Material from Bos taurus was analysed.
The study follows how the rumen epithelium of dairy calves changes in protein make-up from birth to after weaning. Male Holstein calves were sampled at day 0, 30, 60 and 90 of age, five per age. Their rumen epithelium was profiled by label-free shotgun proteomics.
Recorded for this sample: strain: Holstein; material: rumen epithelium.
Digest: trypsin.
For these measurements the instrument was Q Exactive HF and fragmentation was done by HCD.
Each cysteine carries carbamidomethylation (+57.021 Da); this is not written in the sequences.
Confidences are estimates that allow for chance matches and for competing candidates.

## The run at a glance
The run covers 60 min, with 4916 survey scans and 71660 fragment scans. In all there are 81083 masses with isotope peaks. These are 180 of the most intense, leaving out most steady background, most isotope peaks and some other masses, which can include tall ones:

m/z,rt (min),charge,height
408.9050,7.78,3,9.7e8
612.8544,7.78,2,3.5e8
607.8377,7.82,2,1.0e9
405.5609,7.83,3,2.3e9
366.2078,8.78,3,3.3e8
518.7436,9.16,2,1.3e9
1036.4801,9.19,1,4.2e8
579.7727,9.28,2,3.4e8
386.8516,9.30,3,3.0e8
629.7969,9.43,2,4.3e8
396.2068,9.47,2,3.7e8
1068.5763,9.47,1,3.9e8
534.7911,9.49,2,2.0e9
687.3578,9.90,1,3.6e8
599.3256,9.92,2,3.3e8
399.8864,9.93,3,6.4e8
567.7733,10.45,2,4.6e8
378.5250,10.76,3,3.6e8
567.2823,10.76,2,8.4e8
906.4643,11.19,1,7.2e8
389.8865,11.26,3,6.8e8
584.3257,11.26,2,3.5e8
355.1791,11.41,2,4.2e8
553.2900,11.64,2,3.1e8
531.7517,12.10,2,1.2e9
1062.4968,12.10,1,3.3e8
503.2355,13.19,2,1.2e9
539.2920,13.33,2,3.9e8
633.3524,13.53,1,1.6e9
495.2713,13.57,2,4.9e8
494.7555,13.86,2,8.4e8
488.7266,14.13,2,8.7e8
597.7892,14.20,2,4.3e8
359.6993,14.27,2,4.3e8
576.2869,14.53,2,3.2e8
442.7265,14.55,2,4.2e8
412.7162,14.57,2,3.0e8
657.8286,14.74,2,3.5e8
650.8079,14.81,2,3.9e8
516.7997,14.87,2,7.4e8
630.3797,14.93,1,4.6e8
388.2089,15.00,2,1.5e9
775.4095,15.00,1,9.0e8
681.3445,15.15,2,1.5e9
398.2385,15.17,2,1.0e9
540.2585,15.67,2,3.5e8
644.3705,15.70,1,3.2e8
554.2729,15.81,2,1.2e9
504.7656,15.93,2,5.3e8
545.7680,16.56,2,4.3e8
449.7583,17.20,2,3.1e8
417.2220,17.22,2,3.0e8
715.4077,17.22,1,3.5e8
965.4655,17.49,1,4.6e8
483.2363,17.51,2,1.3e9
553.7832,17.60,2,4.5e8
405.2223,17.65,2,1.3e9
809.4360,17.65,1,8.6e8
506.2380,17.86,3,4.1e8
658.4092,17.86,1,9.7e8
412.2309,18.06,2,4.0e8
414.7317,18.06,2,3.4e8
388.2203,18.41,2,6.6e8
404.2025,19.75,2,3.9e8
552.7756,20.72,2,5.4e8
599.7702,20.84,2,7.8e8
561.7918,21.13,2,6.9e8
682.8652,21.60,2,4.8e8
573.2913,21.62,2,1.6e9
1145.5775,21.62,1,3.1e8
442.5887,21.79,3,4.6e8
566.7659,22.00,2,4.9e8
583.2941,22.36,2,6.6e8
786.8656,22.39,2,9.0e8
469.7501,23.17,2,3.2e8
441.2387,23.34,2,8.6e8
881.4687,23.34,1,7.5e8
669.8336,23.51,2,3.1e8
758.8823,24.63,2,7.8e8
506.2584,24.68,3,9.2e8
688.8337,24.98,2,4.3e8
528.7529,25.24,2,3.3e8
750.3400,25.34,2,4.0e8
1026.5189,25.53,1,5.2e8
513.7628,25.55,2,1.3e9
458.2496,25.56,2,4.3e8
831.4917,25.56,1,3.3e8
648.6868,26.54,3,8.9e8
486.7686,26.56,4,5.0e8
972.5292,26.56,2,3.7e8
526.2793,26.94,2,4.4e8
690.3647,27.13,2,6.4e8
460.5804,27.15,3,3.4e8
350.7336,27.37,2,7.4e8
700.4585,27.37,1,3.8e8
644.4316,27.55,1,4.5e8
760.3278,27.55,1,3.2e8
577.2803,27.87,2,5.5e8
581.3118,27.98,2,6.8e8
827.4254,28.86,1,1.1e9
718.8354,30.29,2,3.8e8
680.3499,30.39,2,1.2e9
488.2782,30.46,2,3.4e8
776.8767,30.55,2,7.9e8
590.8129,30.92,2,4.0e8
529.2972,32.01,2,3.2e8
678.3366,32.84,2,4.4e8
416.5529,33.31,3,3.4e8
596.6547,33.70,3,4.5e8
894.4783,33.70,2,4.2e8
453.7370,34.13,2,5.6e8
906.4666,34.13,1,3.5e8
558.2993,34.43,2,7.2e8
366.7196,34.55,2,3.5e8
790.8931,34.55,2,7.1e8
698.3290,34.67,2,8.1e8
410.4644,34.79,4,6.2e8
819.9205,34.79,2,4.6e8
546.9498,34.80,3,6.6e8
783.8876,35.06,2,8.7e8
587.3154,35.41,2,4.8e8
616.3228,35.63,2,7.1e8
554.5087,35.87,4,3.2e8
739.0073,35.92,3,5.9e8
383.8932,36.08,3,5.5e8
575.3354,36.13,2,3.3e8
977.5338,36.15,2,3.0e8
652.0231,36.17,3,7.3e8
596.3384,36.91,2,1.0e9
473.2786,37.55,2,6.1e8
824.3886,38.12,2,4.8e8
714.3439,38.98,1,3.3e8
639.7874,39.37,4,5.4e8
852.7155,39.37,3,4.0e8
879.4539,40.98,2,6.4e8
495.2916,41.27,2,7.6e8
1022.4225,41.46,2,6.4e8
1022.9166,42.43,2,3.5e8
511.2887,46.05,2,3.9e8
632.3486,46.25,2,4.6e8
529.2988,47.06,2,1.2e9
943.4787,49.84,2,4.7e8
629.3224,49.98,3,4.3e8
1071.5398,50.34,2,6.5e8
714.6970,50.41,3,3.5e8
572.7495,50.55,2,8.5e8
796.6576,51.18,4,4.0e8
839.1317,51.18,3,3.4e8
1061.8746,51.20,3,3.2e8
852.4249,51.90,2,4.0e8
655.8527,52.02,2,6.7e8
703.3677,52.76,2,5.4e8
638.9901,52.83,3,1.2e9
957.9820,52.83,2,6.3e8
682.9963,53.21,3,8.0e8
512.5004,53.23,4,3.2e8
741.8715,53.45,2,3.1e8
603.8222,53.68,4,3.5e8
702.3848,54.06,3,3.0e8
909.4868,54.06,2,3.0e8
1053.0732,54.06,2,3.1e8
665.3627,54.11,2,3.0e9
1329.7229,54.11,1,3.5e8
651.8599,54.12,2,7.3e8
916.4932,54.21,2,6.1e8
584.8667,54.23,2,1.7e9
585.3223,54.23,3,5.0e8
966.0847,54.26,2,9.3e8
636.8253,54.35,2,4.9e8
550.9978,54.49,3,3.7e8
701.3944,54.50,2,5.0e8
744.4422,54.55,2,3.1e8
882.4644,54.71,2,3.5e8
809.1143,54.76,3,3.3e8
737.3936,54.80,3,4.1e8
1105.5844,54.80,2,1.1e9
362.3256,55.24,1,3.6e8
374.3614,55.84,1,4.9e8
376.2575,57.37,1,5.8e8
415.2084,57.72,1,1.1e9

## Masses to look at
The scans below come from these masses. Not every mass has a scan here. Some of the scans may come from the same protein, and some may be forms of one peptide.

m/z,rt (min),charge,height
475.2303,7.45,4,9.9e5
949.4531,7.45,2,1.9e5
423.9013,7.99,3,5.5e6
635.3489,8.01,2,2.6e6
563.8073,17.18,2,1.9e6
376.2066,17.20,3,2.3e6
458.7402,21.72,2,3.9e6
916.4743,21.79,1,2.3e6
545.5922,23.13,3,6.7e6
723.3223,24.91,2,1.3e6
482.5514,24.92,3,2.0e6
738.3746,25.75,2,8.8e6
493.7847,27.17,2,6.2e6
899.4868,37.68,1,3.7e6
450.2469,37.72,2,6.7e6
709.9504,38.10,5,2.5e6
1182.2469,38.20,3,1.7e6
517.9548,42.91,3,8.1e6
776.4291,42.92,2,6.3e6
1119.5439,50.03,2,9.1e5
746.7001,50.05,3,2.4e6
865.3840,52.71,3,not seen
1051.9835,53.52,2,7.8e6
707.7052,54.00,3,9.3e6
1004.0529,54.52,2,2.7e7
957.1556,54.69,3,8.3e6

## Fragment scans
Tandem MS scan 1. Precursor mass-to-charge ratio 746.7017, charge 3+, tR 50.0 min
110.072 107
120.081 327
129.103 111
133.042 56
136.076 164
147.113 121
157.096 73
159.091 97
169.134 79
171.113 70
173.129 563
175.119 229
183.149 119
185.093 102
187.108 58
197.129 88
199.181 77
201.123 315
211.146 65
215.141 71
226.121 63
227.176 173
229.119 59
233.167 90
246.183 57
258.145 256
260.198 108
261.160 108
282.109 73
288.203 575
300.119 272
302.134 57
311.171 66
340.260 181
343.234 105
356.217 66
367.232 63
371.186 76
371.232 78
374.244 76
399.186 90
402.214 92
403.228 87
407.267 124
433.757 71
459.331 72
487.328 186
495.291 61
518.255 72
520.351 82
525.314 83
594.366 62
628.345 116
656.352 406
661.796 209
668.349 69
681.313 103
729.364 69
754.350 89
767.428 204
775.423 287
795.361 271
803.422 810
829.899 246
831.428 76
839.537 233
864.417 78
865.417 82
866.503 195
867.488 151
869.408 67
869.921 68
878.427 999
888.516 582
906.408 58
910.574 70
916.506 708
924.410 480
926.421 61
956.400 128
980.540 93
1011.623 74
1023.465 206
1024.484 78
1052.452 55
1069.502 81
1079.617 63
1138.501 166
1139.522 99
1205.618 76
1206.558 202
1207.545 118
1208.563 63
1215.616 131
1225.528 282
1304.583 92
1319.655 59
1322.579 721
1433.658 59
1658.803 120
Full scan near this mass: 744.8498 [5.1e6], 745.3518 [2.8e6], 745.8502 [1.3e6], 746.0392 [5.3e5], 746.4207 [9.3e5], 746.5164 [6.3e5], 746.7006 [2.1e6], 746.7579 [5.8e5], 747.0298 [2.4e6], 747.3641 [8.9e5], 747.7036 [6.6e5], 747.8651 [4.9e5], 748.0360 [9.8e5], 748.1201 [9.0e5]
Assignments: F immonium 120.081, Y immonium 136.076, y(1) 175.119, int. PSD-H2O 282.109, y(2) 288.203, int. PSD 300.119, int. SDV 302.134, int. PSDV 399.186, b(7) 2+ 402.214, y(3) 403.228, y(4) 518.255, b(5) 525.314, b(6) 656.352, y(11) 2+ 661.796, y(5) 681.313, a(7) 775.423, y(6) 795.361, b(7) 803.422, a(8) 888.516, b(8) 916.506, y(7) 924.410, y(8) 1023.465, y(9) 1138.501, b(11) 1215.616, y(10) 1225.528, y(11)-H2O 1304.583, y(11) 1322.579
Shortlist:
- GRPITMFIPSDVENYDDIR (99%)
Protein: Echinoderm microtubule-associated protein-like 4 (EML4, A0AAA9S0H3)

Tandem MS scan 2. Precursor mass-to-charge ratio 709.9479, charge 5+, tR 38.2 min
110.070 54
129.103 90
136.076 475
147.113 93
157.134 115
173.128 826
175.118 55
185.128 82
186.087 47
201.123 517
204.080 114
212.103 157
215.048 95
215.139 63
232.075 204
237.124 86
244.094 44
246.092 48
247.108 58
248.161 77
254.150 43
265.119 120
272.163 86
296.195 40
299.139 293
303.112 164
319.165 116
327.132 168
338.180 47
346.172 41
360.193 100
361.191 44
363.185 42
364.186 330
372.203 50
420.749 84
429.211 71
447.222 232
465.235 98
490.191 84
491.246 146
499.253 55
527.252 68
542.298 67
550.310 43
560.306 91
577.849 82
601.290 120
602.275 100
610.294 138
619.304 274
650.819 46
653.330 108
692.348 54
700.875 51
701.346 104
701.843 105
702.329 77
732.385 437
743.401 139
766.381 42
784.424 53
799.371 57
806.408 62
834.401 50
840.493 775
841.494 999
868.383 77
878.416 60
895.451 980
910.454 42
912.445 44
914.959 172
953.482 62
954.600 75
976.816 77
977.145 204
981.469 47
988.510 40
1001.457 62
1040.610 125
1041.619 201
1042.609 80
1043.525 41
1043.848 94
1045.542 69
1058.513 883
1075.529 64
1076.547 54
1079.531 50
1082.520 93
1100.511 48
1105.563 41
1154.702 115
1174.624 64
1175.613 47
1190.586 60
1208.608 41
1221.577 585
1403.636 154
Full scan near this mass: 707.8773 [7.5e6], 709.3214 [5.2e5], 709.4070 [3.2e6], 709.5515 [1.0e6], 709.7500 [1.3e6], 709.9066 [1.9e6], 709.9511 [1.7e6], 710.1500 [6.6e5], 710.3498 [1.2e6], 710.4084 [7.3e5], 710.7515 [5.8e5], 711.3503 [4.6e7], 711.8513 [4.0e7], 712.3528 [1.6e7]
Assignments: y(1)-H2O 129.103, y(1) 147.113, a(2) 204.080, b(2) 232.075, b(3) 303.112, y(6) 2+ 360.193, y(13) 2+ 702.329, y(14) 2+ 766.381, y(7) 806.408, y(17) 2+ 914.959, y(27) 3+ 976.816, y(27) 3+ iso1 977.145, y(29) 3+ 1043.525, y(21)-H2O 2+ 1105.563, y(13) 1403.636
Shortlist:
- ACALSIAESCRPGDKVPSIKPNAGEESVMNLDK with an M+2 precursor (90%)
Protein: Succinate dehydrogenase [ubiquinone] flavoprotein subunit, mitochondrial (SDHA, P31039)

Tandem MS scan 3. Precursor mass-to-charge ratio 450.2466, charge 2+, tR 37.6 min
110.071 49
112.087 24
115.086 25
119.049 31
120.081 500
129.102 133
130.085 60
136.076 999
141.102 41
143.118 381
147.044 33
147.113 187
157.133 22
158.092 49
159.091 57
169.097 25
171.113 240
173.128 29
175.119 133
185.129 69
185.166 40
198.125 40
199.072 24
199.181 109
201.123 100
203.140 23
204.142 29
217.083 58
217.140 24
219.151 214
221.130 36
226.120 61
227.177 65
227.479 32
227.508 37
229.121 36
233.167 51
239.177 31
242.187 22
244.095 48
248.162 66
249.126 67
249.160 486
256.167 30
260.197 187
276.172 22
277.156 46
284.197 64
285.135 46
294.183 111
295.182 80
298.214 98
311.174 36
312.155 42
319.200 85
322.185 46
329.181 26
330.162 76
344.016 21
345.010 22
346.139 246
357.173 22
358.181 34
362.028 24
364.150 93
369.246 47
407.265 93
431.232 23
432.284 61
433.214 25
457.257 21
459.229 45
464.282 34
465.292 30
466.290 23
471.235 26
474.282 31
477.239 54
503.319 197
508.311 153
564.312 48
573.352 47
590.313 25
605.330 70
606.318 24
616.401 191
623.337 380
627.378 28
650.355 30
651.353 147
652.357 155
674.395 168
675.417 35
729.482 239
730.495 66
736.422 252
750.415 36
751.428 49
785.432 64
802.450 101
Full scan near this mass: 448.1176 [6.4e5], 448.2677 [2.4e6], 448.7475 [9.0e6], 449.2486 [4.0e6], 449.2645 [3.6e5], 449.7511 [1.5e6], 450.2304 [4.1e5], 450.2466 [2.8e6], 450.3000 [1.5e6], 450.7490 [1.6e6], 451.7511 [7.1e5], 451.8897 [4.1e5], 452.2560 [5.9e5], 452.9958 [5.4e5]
Assignments: F immonium 120.081, y(1)-H2O 129.102, y(1)-NH3 130.085, Y immonium 136.076, y(1) 147.113, y(2)-H2O 242.187, a(2) 249.160, y(2) 260.197, b(2) 277.156, int. DTF-H2O 346.139, int. DTF 364.150, y(3) 407.265, y(4) 508.311, y(5)-H2O 605.330, y(5)-NH3 606.318, y(5) 623.337, y(6) 736.422
Shortlist:
- YLDTFLK (99%)
Protein: Thiopurine S-methyltransferase (TPMT, Q17QQ2)
Further peaks fit a co-eluting peptide: AVLLALATK (2+), giving b(2) 171.113, y(2) 248.162, b(3) 284.197, y(3) 319.200, y(4) 432.284, y(5) 503.319, y(6) 616.401, y(7) 729.482

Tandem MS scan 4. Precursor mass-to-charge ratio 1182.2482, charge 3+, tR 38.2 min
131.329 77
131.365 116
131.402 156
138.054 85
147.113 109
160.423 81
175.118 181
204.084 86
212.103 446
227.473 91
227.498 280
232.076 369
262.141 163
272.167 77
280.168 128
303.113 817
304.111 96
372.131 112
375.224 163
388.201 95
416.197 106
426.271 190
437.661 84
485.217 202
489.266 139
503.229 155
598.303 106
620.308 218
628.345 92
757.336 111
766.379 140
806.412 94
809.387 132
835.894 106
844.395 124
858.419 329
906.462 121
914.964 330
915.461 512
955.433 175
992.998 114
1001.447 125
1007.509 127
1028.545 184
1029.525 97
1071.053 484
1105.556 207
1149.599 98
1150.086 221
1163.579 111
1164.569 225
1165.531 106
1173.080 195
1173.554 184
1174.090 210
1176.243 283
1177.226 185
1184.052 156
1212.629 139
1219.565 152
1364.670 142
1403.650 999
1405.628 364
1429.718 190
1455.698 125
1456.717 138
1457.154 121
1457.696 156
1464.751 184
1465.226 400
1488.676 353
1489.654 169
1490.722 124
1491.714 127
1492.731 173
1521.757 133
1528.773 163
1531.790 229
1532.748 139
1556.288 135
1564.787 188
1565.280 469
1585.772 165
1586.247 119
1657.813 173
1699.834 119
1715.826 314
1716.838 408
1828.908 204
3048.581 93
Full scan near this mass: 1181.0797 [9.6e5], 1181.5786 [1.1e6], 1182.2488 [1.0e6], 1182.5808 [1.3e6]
Assignments: y(1) 147.113, a(2) 204.084, int. PN 212.103, b(2) 232.076, y(2) 262.141, b(3) 303.113, y(3) 375.224, a(4) 388.201, b(4) 416.197, int. PSIK 426.271, b(5)-H2O 485.217, y(4) 489.266, b(5) 503.229, b(6)-H2O 598.303, y(5) 620.308, y(14) 2+ 766.379, y(7) 806.412, b(16) 2+ 858.419, y(17)-NH3 2+ 906.462, y(17) 2+ 914.964, y(17) 2+ iso1 915.461, y(19) 2+ 1028.545, b(20) 2+ 1071.053, y(21)-H2O 2+ 1105.556, prec-NH3 3+ 1176.243, b(11) 1219.565, y(25) 2+ 1364.670, y(13) 1403.650, y(27)-H2O 2+ 1455.698, b(14) 1488.676, y(29)-NH3 2+ 1556.288, y(29) 2+ 1564.787, y(29) 2+ iso1 1565.280, b(16) 1715.826, b(16) iso1 1716.838, y(17) 1828.908
Shortlist:
- ACALSIAESCRPGDKVPSIKPNAGEESVMNLDK with an M+1 precursor (98%)
Protein: Succinate dehydrogenase [ubiquinone] flavoprotein subunit, mitochondrial (SDHA, P31039)

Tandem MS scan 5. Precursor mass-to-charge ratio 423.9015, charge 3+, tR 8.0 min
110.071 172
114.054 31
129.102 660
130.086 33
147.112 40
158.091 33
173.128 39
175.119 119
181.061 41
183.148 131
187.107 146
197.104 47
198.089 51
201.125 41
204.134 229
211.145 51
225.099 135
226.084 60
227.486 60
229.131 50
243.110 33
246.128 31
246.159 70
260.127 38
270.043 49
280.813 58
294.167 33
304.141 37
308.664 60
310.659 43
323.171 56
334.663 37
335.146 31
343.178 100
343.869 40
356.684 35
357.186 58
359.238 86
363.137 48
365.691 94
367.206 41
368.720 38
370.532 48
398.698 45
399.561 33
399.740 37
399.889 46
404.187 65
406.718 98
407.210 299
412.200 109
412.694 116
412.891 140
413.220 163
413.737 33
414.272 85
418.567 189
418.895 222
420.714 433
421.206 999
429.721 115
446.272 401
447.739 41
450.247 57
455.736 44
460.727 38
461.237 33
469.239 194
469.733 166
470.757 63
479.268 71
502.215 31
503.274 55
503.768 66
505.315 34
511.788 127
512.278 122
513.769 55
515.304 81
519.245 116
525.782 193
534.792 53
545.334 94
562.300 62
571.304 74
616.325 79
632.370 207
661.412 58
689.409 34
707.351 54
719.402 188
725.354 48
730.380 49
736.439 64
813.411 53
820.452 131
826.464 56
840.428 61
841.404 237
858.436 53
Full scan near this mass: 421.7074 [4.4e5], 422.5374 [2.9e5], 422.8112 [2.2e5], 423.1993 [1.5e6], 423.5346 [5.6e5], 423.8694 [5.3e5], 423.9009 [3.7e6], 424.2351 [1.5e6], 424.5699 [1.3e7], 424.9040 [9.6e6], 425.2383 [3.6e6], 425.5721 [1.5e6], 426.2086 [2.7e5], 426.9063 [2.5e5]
Assignments: H immonium 110.071, y(1)-NH3 158.091, y(1) 175.119, y(2)-NH3 229.131, y(2) 246.159, b(6)-H2O 2+ 310.659, y(3) 359.238, y(4) 446.272, b(4) 450.247, y(9) 2+ 479.268, b(10)-H2O 2+ 503.768, y(10)-H2O 2+ 513.769, y(5) 545.334, y(11)-H2O 2+ 562.300, y(11) 2+ 571.304, y(6) 632.370, b(7)-H2O 707.351, y(7) 719.402, b(7) 725.354, y(8) 820.452
Shortlist:
- KPSHTSSVSIAR (99%)
Protein: Echinoderm microtubule-associated protein-like 4 (EML4, A0AAA9S0H3)

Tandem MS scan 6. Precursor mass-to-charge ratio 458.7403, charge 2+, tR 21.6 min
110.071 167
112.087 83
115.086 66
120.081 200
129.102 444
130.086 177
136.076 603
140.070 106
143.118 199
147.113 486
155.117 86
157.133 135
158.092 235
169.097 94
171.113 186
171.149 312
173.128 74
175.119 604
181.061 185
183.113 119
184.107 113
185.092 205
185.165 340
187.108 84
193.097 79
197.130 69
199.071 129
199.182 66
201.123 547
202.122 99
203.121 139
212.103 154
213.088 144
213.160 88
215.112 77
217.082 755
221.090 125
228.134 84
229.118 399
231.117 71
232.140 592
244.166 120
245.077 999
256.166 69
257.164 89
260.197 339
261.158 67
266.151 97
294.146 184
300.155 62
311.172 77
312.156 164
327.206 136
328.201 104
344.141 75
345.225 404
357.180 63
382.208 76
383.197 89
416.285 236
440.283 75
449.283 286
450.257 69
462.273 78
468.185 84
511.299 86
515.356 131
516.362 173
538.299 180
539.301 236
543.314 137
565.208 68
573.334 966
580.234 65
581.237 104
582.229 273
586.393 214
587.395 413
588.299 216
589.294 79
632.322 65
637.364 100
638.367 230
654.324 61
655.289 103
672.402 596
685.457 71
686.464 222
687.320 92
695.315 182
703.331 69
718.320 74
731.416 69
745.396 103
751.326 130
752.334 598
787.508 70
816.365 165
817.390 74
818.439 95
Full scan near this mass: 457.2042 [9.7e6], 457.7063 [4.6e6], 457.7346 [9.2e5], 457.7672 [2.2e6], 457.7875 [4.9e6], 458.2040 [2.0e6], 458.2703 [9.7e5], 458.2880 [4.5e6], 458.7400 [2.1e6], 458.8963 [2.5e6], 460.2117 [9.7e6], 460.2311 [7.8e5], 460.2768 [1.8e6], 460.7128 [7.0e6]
Assignments: R-NH3 immonium 112.087, y(1)-NH3 158.092, y(1) 175.119, a(2) 217.082, b(2) 245.077, y(2)-NH3 257.164, int. IDA 300.155, y(3)-NH3 328.201, b(3) 344.141, y(3) 345.225, y(5) 573.334, y(6) 672.402
Shortlist:
- DEVIDAVR (85%)
Protein: Collagen alpha-1(XIV) chain (COL14A1, E1BA17)

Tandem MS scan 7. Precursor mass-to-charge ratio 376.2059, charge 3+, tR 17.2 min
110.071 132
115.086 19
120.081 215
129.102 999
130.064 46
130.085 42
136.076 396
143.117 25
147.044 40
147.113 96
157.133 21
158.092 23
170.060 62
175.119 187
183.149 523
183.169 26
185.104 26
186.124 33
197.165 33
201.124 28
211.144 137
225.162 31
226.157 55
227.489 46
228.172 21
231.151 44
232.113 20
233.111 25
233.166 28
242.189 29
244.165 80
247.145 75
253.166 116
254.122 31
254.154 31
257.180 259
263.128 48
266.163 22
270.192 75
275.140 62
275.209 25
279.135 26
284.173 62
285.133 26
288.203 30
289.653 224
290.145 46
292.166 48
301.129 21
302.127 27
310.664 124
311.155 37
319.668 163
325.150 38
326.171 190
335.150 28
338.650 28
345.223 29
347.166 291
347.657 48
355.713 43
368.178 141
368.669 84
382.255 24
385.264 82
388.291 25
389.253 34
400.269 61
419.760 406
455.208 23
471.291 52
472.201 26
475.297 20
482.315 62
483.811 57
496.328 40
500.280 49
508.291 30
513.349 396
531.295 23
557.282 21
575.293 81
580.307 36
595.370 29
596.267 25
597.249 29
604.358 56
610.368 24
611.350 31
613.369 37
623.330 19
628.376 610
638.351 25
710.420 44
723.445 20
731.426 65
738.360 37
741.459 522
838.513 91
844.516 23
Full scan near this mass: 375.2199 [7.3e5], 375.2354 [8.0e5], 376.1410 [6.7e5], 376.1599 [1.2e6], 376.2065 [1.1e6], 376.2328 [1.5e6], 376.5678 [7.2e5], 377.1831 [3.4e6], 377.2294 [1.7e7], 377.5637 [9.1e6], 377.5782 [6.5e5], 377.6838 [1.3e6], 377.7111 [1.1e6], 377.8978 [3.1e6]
Assignments: H immonium 110.071, F immonium 120.081, y(1)-H2O 129.102, y(1)-NH3 130.085, Y immonium 136.076, y(1) 147.113, b(3)-H2O 2+ 186.124, b(2)-NH3 225.162, b(2) 242.189, y(2)-H2O 266.163, y(2) 284.173, b(3) 389.253, y(5)-H2O 557.282, y(5) 575.293, y(6) 738.360
Shortlist:
- KIFYGSFHK (90%)
Protein: Collagen alpha-1(XIV) chain (COL14A1, E1BA17)

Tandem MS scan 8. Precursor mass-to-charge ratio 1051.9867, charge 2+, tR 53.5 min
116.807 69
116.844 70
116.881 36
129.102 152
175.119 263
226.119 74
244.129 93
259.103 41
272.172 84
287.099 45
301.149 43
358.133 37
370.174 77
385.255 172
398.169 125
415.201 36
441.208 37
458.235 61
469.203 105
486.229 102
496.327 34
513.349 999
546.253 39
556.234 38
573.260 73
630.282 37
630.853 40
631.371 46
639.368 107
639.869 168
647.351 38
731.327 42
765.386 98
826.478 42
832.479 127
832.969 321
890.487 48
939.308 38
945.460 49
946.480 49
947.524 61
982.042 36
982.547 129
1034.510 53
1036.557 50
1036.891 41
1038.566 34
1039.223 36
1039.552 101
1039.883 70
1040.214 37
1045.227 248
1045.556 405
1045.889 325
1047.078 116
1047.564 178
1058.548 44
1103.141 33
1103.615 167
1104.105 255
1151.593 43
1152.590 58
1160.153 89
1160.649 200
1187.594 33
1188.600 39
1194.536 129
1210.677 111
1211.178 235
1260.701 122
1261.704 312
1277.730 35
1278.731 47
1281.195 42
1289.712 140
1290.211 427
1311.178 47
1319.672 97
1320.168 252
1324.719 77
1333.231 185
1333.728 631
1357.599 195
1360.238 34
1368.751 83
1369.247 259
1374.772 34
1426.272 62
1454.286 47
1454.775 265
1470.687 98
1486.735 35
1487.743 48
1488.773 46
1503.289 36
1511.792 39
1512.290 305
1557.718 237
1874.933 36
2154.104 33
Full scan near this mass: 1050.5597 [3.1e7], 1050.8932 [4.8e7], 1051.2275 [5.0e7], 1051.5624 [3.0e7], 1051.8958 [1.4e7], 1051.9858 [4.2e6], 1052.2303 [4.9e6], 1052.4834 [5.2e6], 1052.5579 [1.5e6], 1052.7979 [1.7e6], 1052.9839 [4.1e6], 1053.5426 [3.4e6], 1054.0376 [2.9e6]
Assignments: y(1) 175.119, y(2) 272.172, y(3) 385.255, b(6) 546.253, y(5) 647.351, y(8) 1034.510, y(9) 1194.536, y(10) 1357.599, y(11) 1470.687, y(12) 1557.718
Shortlist:
- SSSGNISLYCCNLFDLPR (90%)
Protein: Thiopurine S-methyltransferase (TPMT, Q17QQ2)

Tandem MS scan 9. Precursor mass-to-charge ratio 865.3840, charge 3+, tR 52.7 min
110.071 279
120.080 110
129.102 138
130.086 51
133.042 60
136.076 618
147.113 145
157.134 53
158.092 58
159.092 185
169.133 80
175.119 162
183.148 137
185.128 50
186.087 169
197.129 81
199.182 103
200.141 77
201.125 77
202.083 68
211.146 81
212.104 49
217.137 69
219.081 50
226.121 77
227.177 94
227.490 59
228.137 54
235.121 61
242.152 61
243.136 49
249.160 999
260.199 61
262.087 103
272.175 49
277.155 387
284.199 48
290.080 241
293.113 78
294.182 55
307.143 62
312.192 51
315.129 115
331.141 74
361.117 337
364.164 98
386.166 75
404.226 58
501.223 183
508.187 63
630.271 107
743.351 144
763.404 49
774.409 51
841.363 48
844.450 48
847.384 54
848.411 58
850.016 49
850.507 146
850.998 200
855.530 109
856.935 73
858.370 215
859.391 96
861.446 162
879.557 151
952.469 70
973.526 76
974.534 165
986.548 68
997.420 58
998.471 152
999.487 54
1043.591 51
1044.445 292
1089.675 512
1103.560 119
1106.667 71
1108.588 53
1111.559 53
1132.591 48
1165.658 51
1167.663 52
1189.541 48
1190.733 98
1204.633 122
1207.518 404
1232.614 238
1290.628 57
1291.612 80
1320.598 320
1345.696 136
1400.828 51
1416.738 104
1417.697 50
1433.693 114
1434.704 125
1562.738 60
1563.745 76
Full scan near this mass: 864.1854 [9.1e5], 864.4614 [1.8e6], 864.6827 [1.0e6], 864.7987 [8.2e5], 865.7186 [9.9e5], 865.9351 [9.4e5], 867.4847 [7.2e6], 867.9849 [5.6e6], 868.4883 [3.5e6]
Assignments: H immonium 110.071, y(1)-H2O 129.102, y(1)-NH3 130.086, C(cam) immonium 133.042, Y immonium 136.076, y(1) 147.113, W immonium 159.092, a(2) 249.160, b(2) 277.155, y(2) 307.143, y(3) 364.164, y(4) 501.223, y(5) 630.271, y(6) 743.351, y(7)-NH3 841.363, y(7) 858.370, y(8) 1044.445, y(9) 1207.518, y(10) 1320.598, y(11) 1433.693, y(11) iso1 1434.704, y(12) 1562.738, y(12) iso1 1563.745
Shortlist:
- YIMSNSGDYEILYWDIEHGCK with an M+1 precursor (95%)
- YIMSN[Deamidated]SGDYEILYWDIEHGCK (5%)
The 1 Da shift has two readings: isotope or deamidation.
Protein: Echinoderm microtubule-associated protein-like 4 (EML4, A0AAA9S0H3)

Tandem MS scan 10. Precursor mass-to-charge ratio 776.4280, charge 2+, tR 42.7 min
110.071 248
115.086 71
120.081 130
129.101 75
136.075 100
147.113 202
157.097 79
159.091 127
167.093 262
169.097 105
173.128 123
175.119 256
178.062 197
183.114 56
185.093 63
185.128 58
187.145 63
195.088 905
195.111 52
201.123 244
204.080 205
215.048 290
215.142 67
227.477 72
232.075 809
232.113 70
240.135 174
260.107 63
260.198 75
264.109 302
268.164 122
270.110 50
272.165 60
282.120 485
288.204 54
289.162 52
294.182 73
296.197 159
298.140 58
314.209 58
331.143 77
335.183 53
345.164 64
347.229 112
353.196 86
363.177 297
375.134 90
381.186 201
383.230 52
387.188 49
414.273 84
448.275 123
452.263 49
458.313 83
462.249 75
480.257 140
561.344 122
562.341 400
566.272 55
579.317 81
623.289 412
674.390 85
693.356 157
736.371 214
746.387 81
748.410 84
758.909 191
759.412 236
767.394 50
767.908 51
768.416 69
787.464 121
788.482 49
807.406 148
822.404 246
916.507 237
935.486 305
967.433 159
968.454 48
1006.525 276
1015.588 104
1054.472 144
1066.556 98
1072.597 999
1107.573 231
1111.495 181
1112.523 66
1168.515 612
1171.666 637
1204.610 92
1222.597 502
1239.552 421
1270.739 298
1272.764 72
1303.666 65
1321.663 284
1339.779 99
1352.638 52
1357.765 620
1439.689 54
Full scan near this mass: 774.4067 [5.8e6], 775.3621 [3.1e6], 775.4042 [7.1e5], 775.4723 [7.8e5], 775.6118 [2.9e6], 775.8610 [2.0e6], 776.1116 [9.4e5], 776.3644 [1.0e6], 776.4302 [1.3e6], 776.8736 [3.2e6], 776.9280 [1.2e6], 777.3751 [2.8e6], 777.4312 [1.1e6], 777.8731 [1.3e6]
Assignments: H immonium 110.071, a(2) 167.093, y(1) 175.119, b(2) 195.088, b(3)-H2O 264.109, b(3) 282.120, y(2) 288.204, a(4) 353.196, b(4)-H2O 363.177, b(4) 381.186, int. SELG 387.188, a(5) 452.263, y(4) 458.313, b(5)-H2O 462.249, b(5) 480.257, y(6) 674.390, prec-NH3 2+ 767.908, prec-NH3 2+ iso1 768.416, y(7) 787.464, y(8) 916.507, y(9) 1015.588, y(10) 1072.597, y(11) 1171.666, y(12) 1270.739, y(13)-H2O 1339.779, y(13) 1357.765
Shortlist:
- GHSVVGVEISELGIR (99%)
Protein: Thiopurine S-methyltransferase (TPMT, Q17QQ2)
Further peaks fit a co-eluting peptide: ISIAGGSCAIGGGYGGR (2+), giving b(2) 201.123, y(3) 289.162, b(3) 314.209, y(6) 566.272, y(7) 623.289, y(8) 736.371, y(9) 807.406, y(11) 1054.472, y(12) 1111.495, y(13) 1168.515, y(14) 1239.552, y(15) 1352.638

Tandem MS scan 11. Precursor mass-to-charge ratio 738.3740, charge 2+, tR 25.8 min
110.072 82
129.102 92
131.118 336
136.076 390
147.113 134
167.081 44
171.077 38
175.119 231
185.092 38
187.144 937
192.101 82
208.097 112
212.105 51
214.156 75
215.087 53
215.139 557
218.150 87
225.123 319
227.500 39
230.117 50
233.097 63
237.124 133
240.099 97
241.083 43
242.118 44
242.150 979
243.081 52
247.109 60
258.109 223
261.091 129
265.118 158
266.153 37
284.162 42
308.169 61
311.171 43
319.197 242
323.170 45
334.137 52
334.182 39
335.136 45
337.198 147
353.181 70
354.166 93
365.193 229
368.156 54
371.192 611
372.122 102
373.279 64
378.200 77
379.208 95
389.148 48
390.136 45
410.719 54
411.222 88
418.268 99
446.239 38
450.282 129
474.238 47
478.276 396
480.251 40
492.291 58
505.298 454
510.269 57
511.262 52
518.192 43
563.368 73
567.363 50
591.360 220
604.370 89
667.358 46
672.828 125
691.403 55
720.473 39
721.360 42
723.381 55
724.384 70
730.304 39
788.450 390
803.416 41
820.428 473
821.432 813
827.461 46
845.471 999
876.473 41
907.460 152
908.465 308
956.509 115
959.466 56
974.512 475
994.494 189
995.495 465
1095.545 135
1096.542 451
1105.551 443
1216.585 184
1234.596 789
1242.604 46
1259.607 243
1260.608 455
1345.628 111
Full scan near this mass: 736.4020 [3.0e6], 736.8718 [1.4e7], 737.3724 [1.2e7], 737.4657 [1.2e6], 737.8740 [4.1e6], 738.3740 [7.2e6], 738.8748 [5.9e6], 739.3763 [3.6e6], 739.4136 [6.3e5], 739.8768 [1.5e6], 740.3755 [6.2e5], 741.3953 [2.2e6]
Assignments: y(1)-H2O 129.102, y(1) 147.113, a(2) 214.156, y(2) 218.150, b(2)-NH3 225.123, b(2) 242.150, int. PSV 284.162, y(3) 319.197, y(7)-H2O 2+ 337.198, b(3)-H2O 353.181, b(3)-NH3 354.166, b(3) 371.192, int. EME-H2O 372.122, int. QEM 389.148, int. EME 390.136, y(4) 418.268, y(5) 505.298, int. QEME 518.192, y(6) 604.370, y(13)-H2O 2+ 672.828, y(7) 691.403, y(8) 788.450, y(9)-H2O 827.461, y(9) 845.471, y(10)-H2O 956.509, y(10) 974.512, y(11) 1105.551, y(12)-H2O 1216.585, y(12) 1234.596, y(13)-NH3 1345.628
Shortlist:
- LQEMEGPSVSVTAK (99%)
Protein: Collagen alpha-1(XIV) chain (COL14A1, E1BA17)

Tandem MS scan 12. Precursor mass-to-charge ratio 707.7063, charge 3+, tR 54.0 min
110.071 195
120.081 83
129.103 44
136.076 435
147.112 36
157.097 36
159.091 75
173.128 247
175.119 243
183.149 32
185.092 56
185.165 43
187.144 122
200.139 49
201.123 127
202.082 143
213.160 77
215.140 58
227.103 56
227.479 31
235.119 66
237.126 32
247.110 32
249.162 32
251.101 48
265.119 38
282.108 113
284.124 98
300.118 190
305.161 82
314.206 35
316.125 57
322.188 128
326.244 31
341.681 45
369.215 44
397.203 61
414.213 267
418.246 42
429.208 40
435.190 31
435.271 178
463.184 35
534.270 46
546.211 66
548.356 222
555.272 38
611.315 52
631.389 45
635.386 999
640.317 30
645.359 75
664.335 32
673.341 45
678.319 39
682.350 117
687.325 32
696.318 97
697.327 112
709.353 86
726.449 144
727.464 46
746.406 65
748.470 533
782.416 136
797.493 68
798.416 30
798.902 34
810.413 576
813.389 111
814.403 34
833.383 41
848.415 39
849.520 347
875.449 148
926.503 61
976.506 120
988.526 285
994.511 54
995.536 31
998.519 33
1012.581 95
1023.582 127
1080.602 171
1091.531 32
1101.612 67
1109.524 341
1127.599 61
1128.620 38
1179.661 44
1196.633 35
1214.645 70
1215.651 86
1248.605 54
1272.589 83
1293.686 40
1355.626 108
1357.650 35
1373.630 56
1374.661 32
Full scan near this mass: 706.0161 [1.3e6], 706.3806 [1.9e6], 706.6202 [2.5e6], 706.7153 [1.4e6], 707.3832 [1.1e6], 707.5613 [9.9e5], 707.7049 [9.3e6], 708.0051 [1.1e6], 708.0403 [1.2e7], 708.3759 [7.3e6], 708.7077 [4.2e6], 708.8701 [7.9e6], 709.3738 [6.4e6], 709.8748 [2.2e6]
Assignments: H immonium 110.071, F immonium 120.081, Y immonium 136.076, int. PS-CO 157.097, int. IS-CO 173.128, y(1) 175.119, int. PS 185.092, int. TI-CO 187.144, int. IS 201.123, int. TI 215.140, int. PE 227.103, int. HP 235.119, int. YT-H2O 247.110, a(2) 249.162, int. YT 265.119, int. PSD-H2O 282.108, int. PEG 284.124, int. PSD 300.118, y(2)-NH3 305.161, int. ISI 314.206, y(2) 322.188, b(3) 414.213, y(3)-NH3 418.246, y(3) 435.271, int. PSDY 463.184, y(4) 548.356, b(10) 2+ 555.272, y(5) 635.386, b(12)-H2O 2+ 678.319, b(12) 2+ 687.325, b(6) 697.327, y(6) 748.470, a(7) 782.416, b(7) 810.413, y(7) 849.520, y(8) 1012.581, b(10) 1109.524, y(9) 1127.599, y(10)-H2O 1196.633, y(10) 1214.645, y(10) iso1 1215.651, b(11) 1272.589, y(11)-H2O 1293.686, b(12)-H2O 1355.626, b(12) 1373.630
Shortlist:
- YLHPEGLPSDYTISILFR (99%)
Protein: Collagen alpha-1(XIV) chain (COL14A1, E1BA17)

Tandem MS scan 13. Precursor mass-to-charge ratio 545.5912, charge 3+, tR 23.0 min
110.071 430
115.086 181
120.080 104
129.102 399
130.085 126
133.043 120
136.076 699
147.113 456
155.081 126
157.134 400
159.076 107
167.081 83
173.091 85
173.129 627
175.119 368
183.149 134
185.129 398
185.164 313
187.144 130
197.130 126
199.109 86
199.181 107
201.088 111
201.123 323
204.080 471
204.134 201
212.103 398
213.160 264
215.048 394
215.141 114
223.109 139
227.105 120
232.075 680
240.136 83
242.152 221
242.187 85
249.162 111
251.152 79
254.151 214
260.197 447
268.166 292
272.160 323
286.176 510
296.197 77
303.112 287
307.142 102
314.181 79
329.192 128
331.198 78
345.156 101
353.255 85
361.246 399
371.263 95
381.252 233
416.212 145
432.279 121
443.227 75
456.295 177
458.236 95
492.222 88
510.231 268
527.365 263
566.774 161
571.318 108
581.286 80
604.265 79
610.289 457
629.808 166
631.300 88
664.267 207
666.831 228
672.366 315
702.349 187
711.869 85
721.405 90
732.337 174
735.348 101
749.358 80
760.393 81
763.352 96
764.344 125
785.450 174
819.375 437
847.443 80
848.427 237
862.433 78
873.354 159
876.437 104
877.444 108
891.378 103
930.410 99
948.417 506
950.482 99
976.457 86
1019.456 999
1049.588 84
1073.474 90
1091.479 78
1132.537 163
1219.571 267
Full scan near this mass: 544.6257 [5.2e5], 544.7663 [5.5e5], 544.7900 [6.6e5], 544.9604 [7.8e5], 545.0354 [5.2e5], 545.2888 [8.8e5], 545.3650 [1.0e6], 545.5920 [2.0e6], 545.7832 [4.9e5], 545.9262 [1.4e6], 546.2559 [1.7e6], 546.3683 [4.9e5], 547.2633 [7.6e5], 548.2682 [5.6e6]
Assignments: y(1)-H2O 129.102, y(1)-NH3 130.085, C(cam) immonium 133.043, y(1) 147.113, a(2) 204.080, b(2) 232.075, int. ALS-H2O 254.151, int. ALS 272.160, b(3) 303.112, int. CAL 345.156, y(4) 416.212, y(9) 2+ 510.231, y(10) 2+ 566.774, y(12) 2+ 666.831, y(13) 2+ 702.349, y(6) 732.337, y(7) 819.375, y(8)-H2O 930.410, y(8) 948.417, y(9) 1019.456, y(10) 1132.537
Shortlist:
- ACALSIAESCRPGDK (99%)
Protein: Succinate dehydrogenase [ubiquinone] flavoprotein subunit, mitochondrial (SDHA, P31039)

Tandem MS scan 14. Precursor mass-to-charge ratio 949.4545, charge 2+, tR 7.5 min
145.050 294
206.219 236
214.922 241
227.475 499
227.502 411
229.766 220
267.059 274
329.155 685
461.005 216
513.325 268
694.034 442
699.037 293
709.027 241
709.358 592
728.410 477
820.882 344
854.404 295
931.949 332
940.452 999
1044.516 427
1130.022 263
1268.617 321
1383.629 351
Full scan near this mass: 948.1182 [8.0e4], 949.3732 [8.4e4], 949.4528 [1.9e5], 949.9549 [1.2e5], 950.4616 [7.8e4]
Assignments: y(4) 513.325, y(6) 728.410, y(14) 2+ 820.882, b(7) 854.404, prec-H2O 2+ 940.452, y(9) 1044.516, y(11) 1268.617, y(12) 1383.629
Shortlist:
- EKKEDSHSNDQSPQIR (90%)
Protein: Echinoderm microtubule-associated protein-like 4 (EML4, A0AAA9S0H3)

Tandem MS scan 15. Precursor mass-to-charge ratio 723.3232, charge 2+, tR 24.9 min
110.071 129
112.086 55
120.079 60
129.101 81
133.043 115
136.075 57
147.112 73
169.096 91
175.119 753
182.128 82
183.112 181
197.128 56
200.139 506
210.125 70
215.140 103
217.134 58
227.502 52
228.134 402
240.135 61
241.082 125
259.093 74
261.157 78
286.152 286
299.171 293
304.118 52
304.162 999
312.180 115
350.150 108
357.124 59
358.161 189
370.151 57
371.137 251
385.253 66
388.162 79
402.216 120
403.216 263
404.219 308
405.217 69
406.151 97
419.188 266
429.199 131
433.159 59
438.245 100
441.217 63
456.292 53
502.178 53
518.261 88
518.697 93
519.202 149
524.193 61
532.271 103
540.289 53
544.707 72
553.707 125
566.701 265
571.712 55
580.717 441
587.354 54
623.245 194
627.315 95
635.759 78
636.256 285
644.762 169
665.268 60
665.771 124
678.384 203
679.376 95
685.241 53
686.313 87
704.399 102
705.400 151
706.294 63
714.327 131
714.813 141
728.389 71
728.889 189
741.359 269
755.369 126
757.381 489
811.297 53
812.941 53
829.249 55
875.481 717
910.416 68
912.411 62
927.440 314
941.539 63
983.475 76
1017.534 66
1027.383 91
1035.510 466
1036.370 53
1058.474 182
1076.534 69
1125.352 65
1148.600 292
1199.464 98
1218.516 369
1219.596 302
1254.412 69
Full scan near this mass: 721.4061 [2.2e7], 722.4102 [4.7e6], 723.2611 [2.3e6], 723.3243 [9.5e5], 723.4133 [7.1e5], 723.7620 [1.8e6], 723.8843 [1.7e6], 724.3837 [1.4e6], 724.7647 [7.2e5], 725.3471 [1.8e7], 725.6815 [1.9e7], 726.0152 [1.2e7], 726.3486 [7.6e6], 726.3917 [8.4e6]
Assignments: H immonium 110.071, R-NH3 immonium 112.086, C(cam) immonium 133.043, y(1) 175.119, a(2) 200.139, b(2)-H2O 210.125, b(2) 228.134, y(2) 312.180, b(3)-H2O 370.151, b(3)-NH3 371.137, b(3) 388.162, y(3) 441.217, b(4)-NH3 502.178, b(4) 519.202, y(4) 540.289, y(5) 627.315, b(10) 2+ 636.256, prec-H2O 2+ 714.327, prec-NH3 2+ 714.813, y(6) 741.359, y(7)-NH3 910.416, y(7) 927.440, y(8) 1058.474, y(9) 1218.516
Shortlist:
- QVCMWNSVEHR (99%)
Protein: Echinoderm microtubule-associated protein-like 4 (EML4, A0AAA9S0H3)

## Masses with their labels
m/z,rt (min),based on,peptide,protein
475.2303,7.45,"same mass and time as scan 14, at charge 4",EKKEDSHSNDQSPQIR,EML4
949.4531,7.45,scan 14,EKKEDSHSNDQSPQIR,EML4
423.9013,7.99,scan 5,KPSHTSSVSIAR,EML4
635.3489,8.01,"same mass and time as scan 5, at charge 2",KPSHTSSVSIAR,EML4
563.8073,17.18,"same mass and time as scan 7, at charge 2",KIFYGSFHK,COL14A1
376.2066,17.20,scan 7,KIFYGSFHK,COL14A1
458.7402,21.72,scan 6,DEVIDAVR,COL14A1
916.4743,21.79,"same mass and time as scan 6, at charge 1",DEVIDAVR,COL14A1
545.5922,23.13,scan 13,ACALSIAESCRPGDK,SDHA
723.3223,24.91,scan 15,QVCMWNSVEHR,EML4
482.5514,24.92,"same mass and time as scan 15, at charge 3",QVCMWNSVEHR,EML4
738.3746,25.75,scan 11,LQEMEGPSVSVTAK,COL14A1
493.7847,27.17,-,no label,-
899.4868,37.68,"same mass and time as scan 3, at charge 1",YLDTFLK,TPMT
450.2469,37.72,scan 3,YLDTFLK,TPMT
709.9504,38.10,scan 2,ACALSIAESCRPGDKVPSIKPNAGEESVMNLDK with an M+2 precursor,SDHA
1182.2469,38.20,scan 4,ACALSIAESCRPGDKVPSIKPNAGEESVMNLDK with an M+1 precursor,SDHA
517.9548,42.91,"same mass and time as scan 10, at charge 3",GHSVVGVEISELGIR,TPMT
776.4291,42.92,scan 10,GHSVVGVEISELGIR,TPMT
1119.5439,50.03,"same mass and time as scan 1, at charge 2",GRPITMFIPSDVENYDDIR,EML4
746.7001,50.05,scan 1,GRPITMFIPSDVENYDDIR,EML4
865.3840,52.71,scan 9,YIMSNSGDYEILYWDIEHGCK with an M+1 precursor,EML4
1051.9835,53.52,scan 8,SSSGNISLYCCNLFDLPR,TPMT
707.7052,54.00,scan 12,YLHPEGLPSDYTISILFR,COL14A1
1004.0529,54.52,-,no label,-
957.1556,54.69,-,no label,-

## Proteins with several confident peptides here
- Scans 1, 5, 9, 14 and 15: 5 peptides of Echinoderm microtubule-associated protein-like 4 (EML4, A0AAA9S0H3). These scans cover residues 109-120, 144-159, 261-279, 643-653 and 763-783 of its 1009 residues.
- Scans 2, 4 and 13: 2 peptides of Succinate dehydrogenase [ubiquinone] flavoprotein subunit, mitochondrial (SDHA, P31039). These scans cover residues 467-499 of its 665 residues.
- Scans 3, 8 and 10: 3 peptides of Thiopurine S-methyltransferase (TPMT, Q17QQ2). These scans cover residues 52-58, 83-97 and 123-140 of its 245 residues.
- Scans 6, 7, 11 and 12: 4 peptides of Collagen alpha-1(XIV) chain (COL14A1, E1BA17). These scans cover residues 227-234, 1000-1013, 1285-1302 and 1360-1368 of its 1789 residues.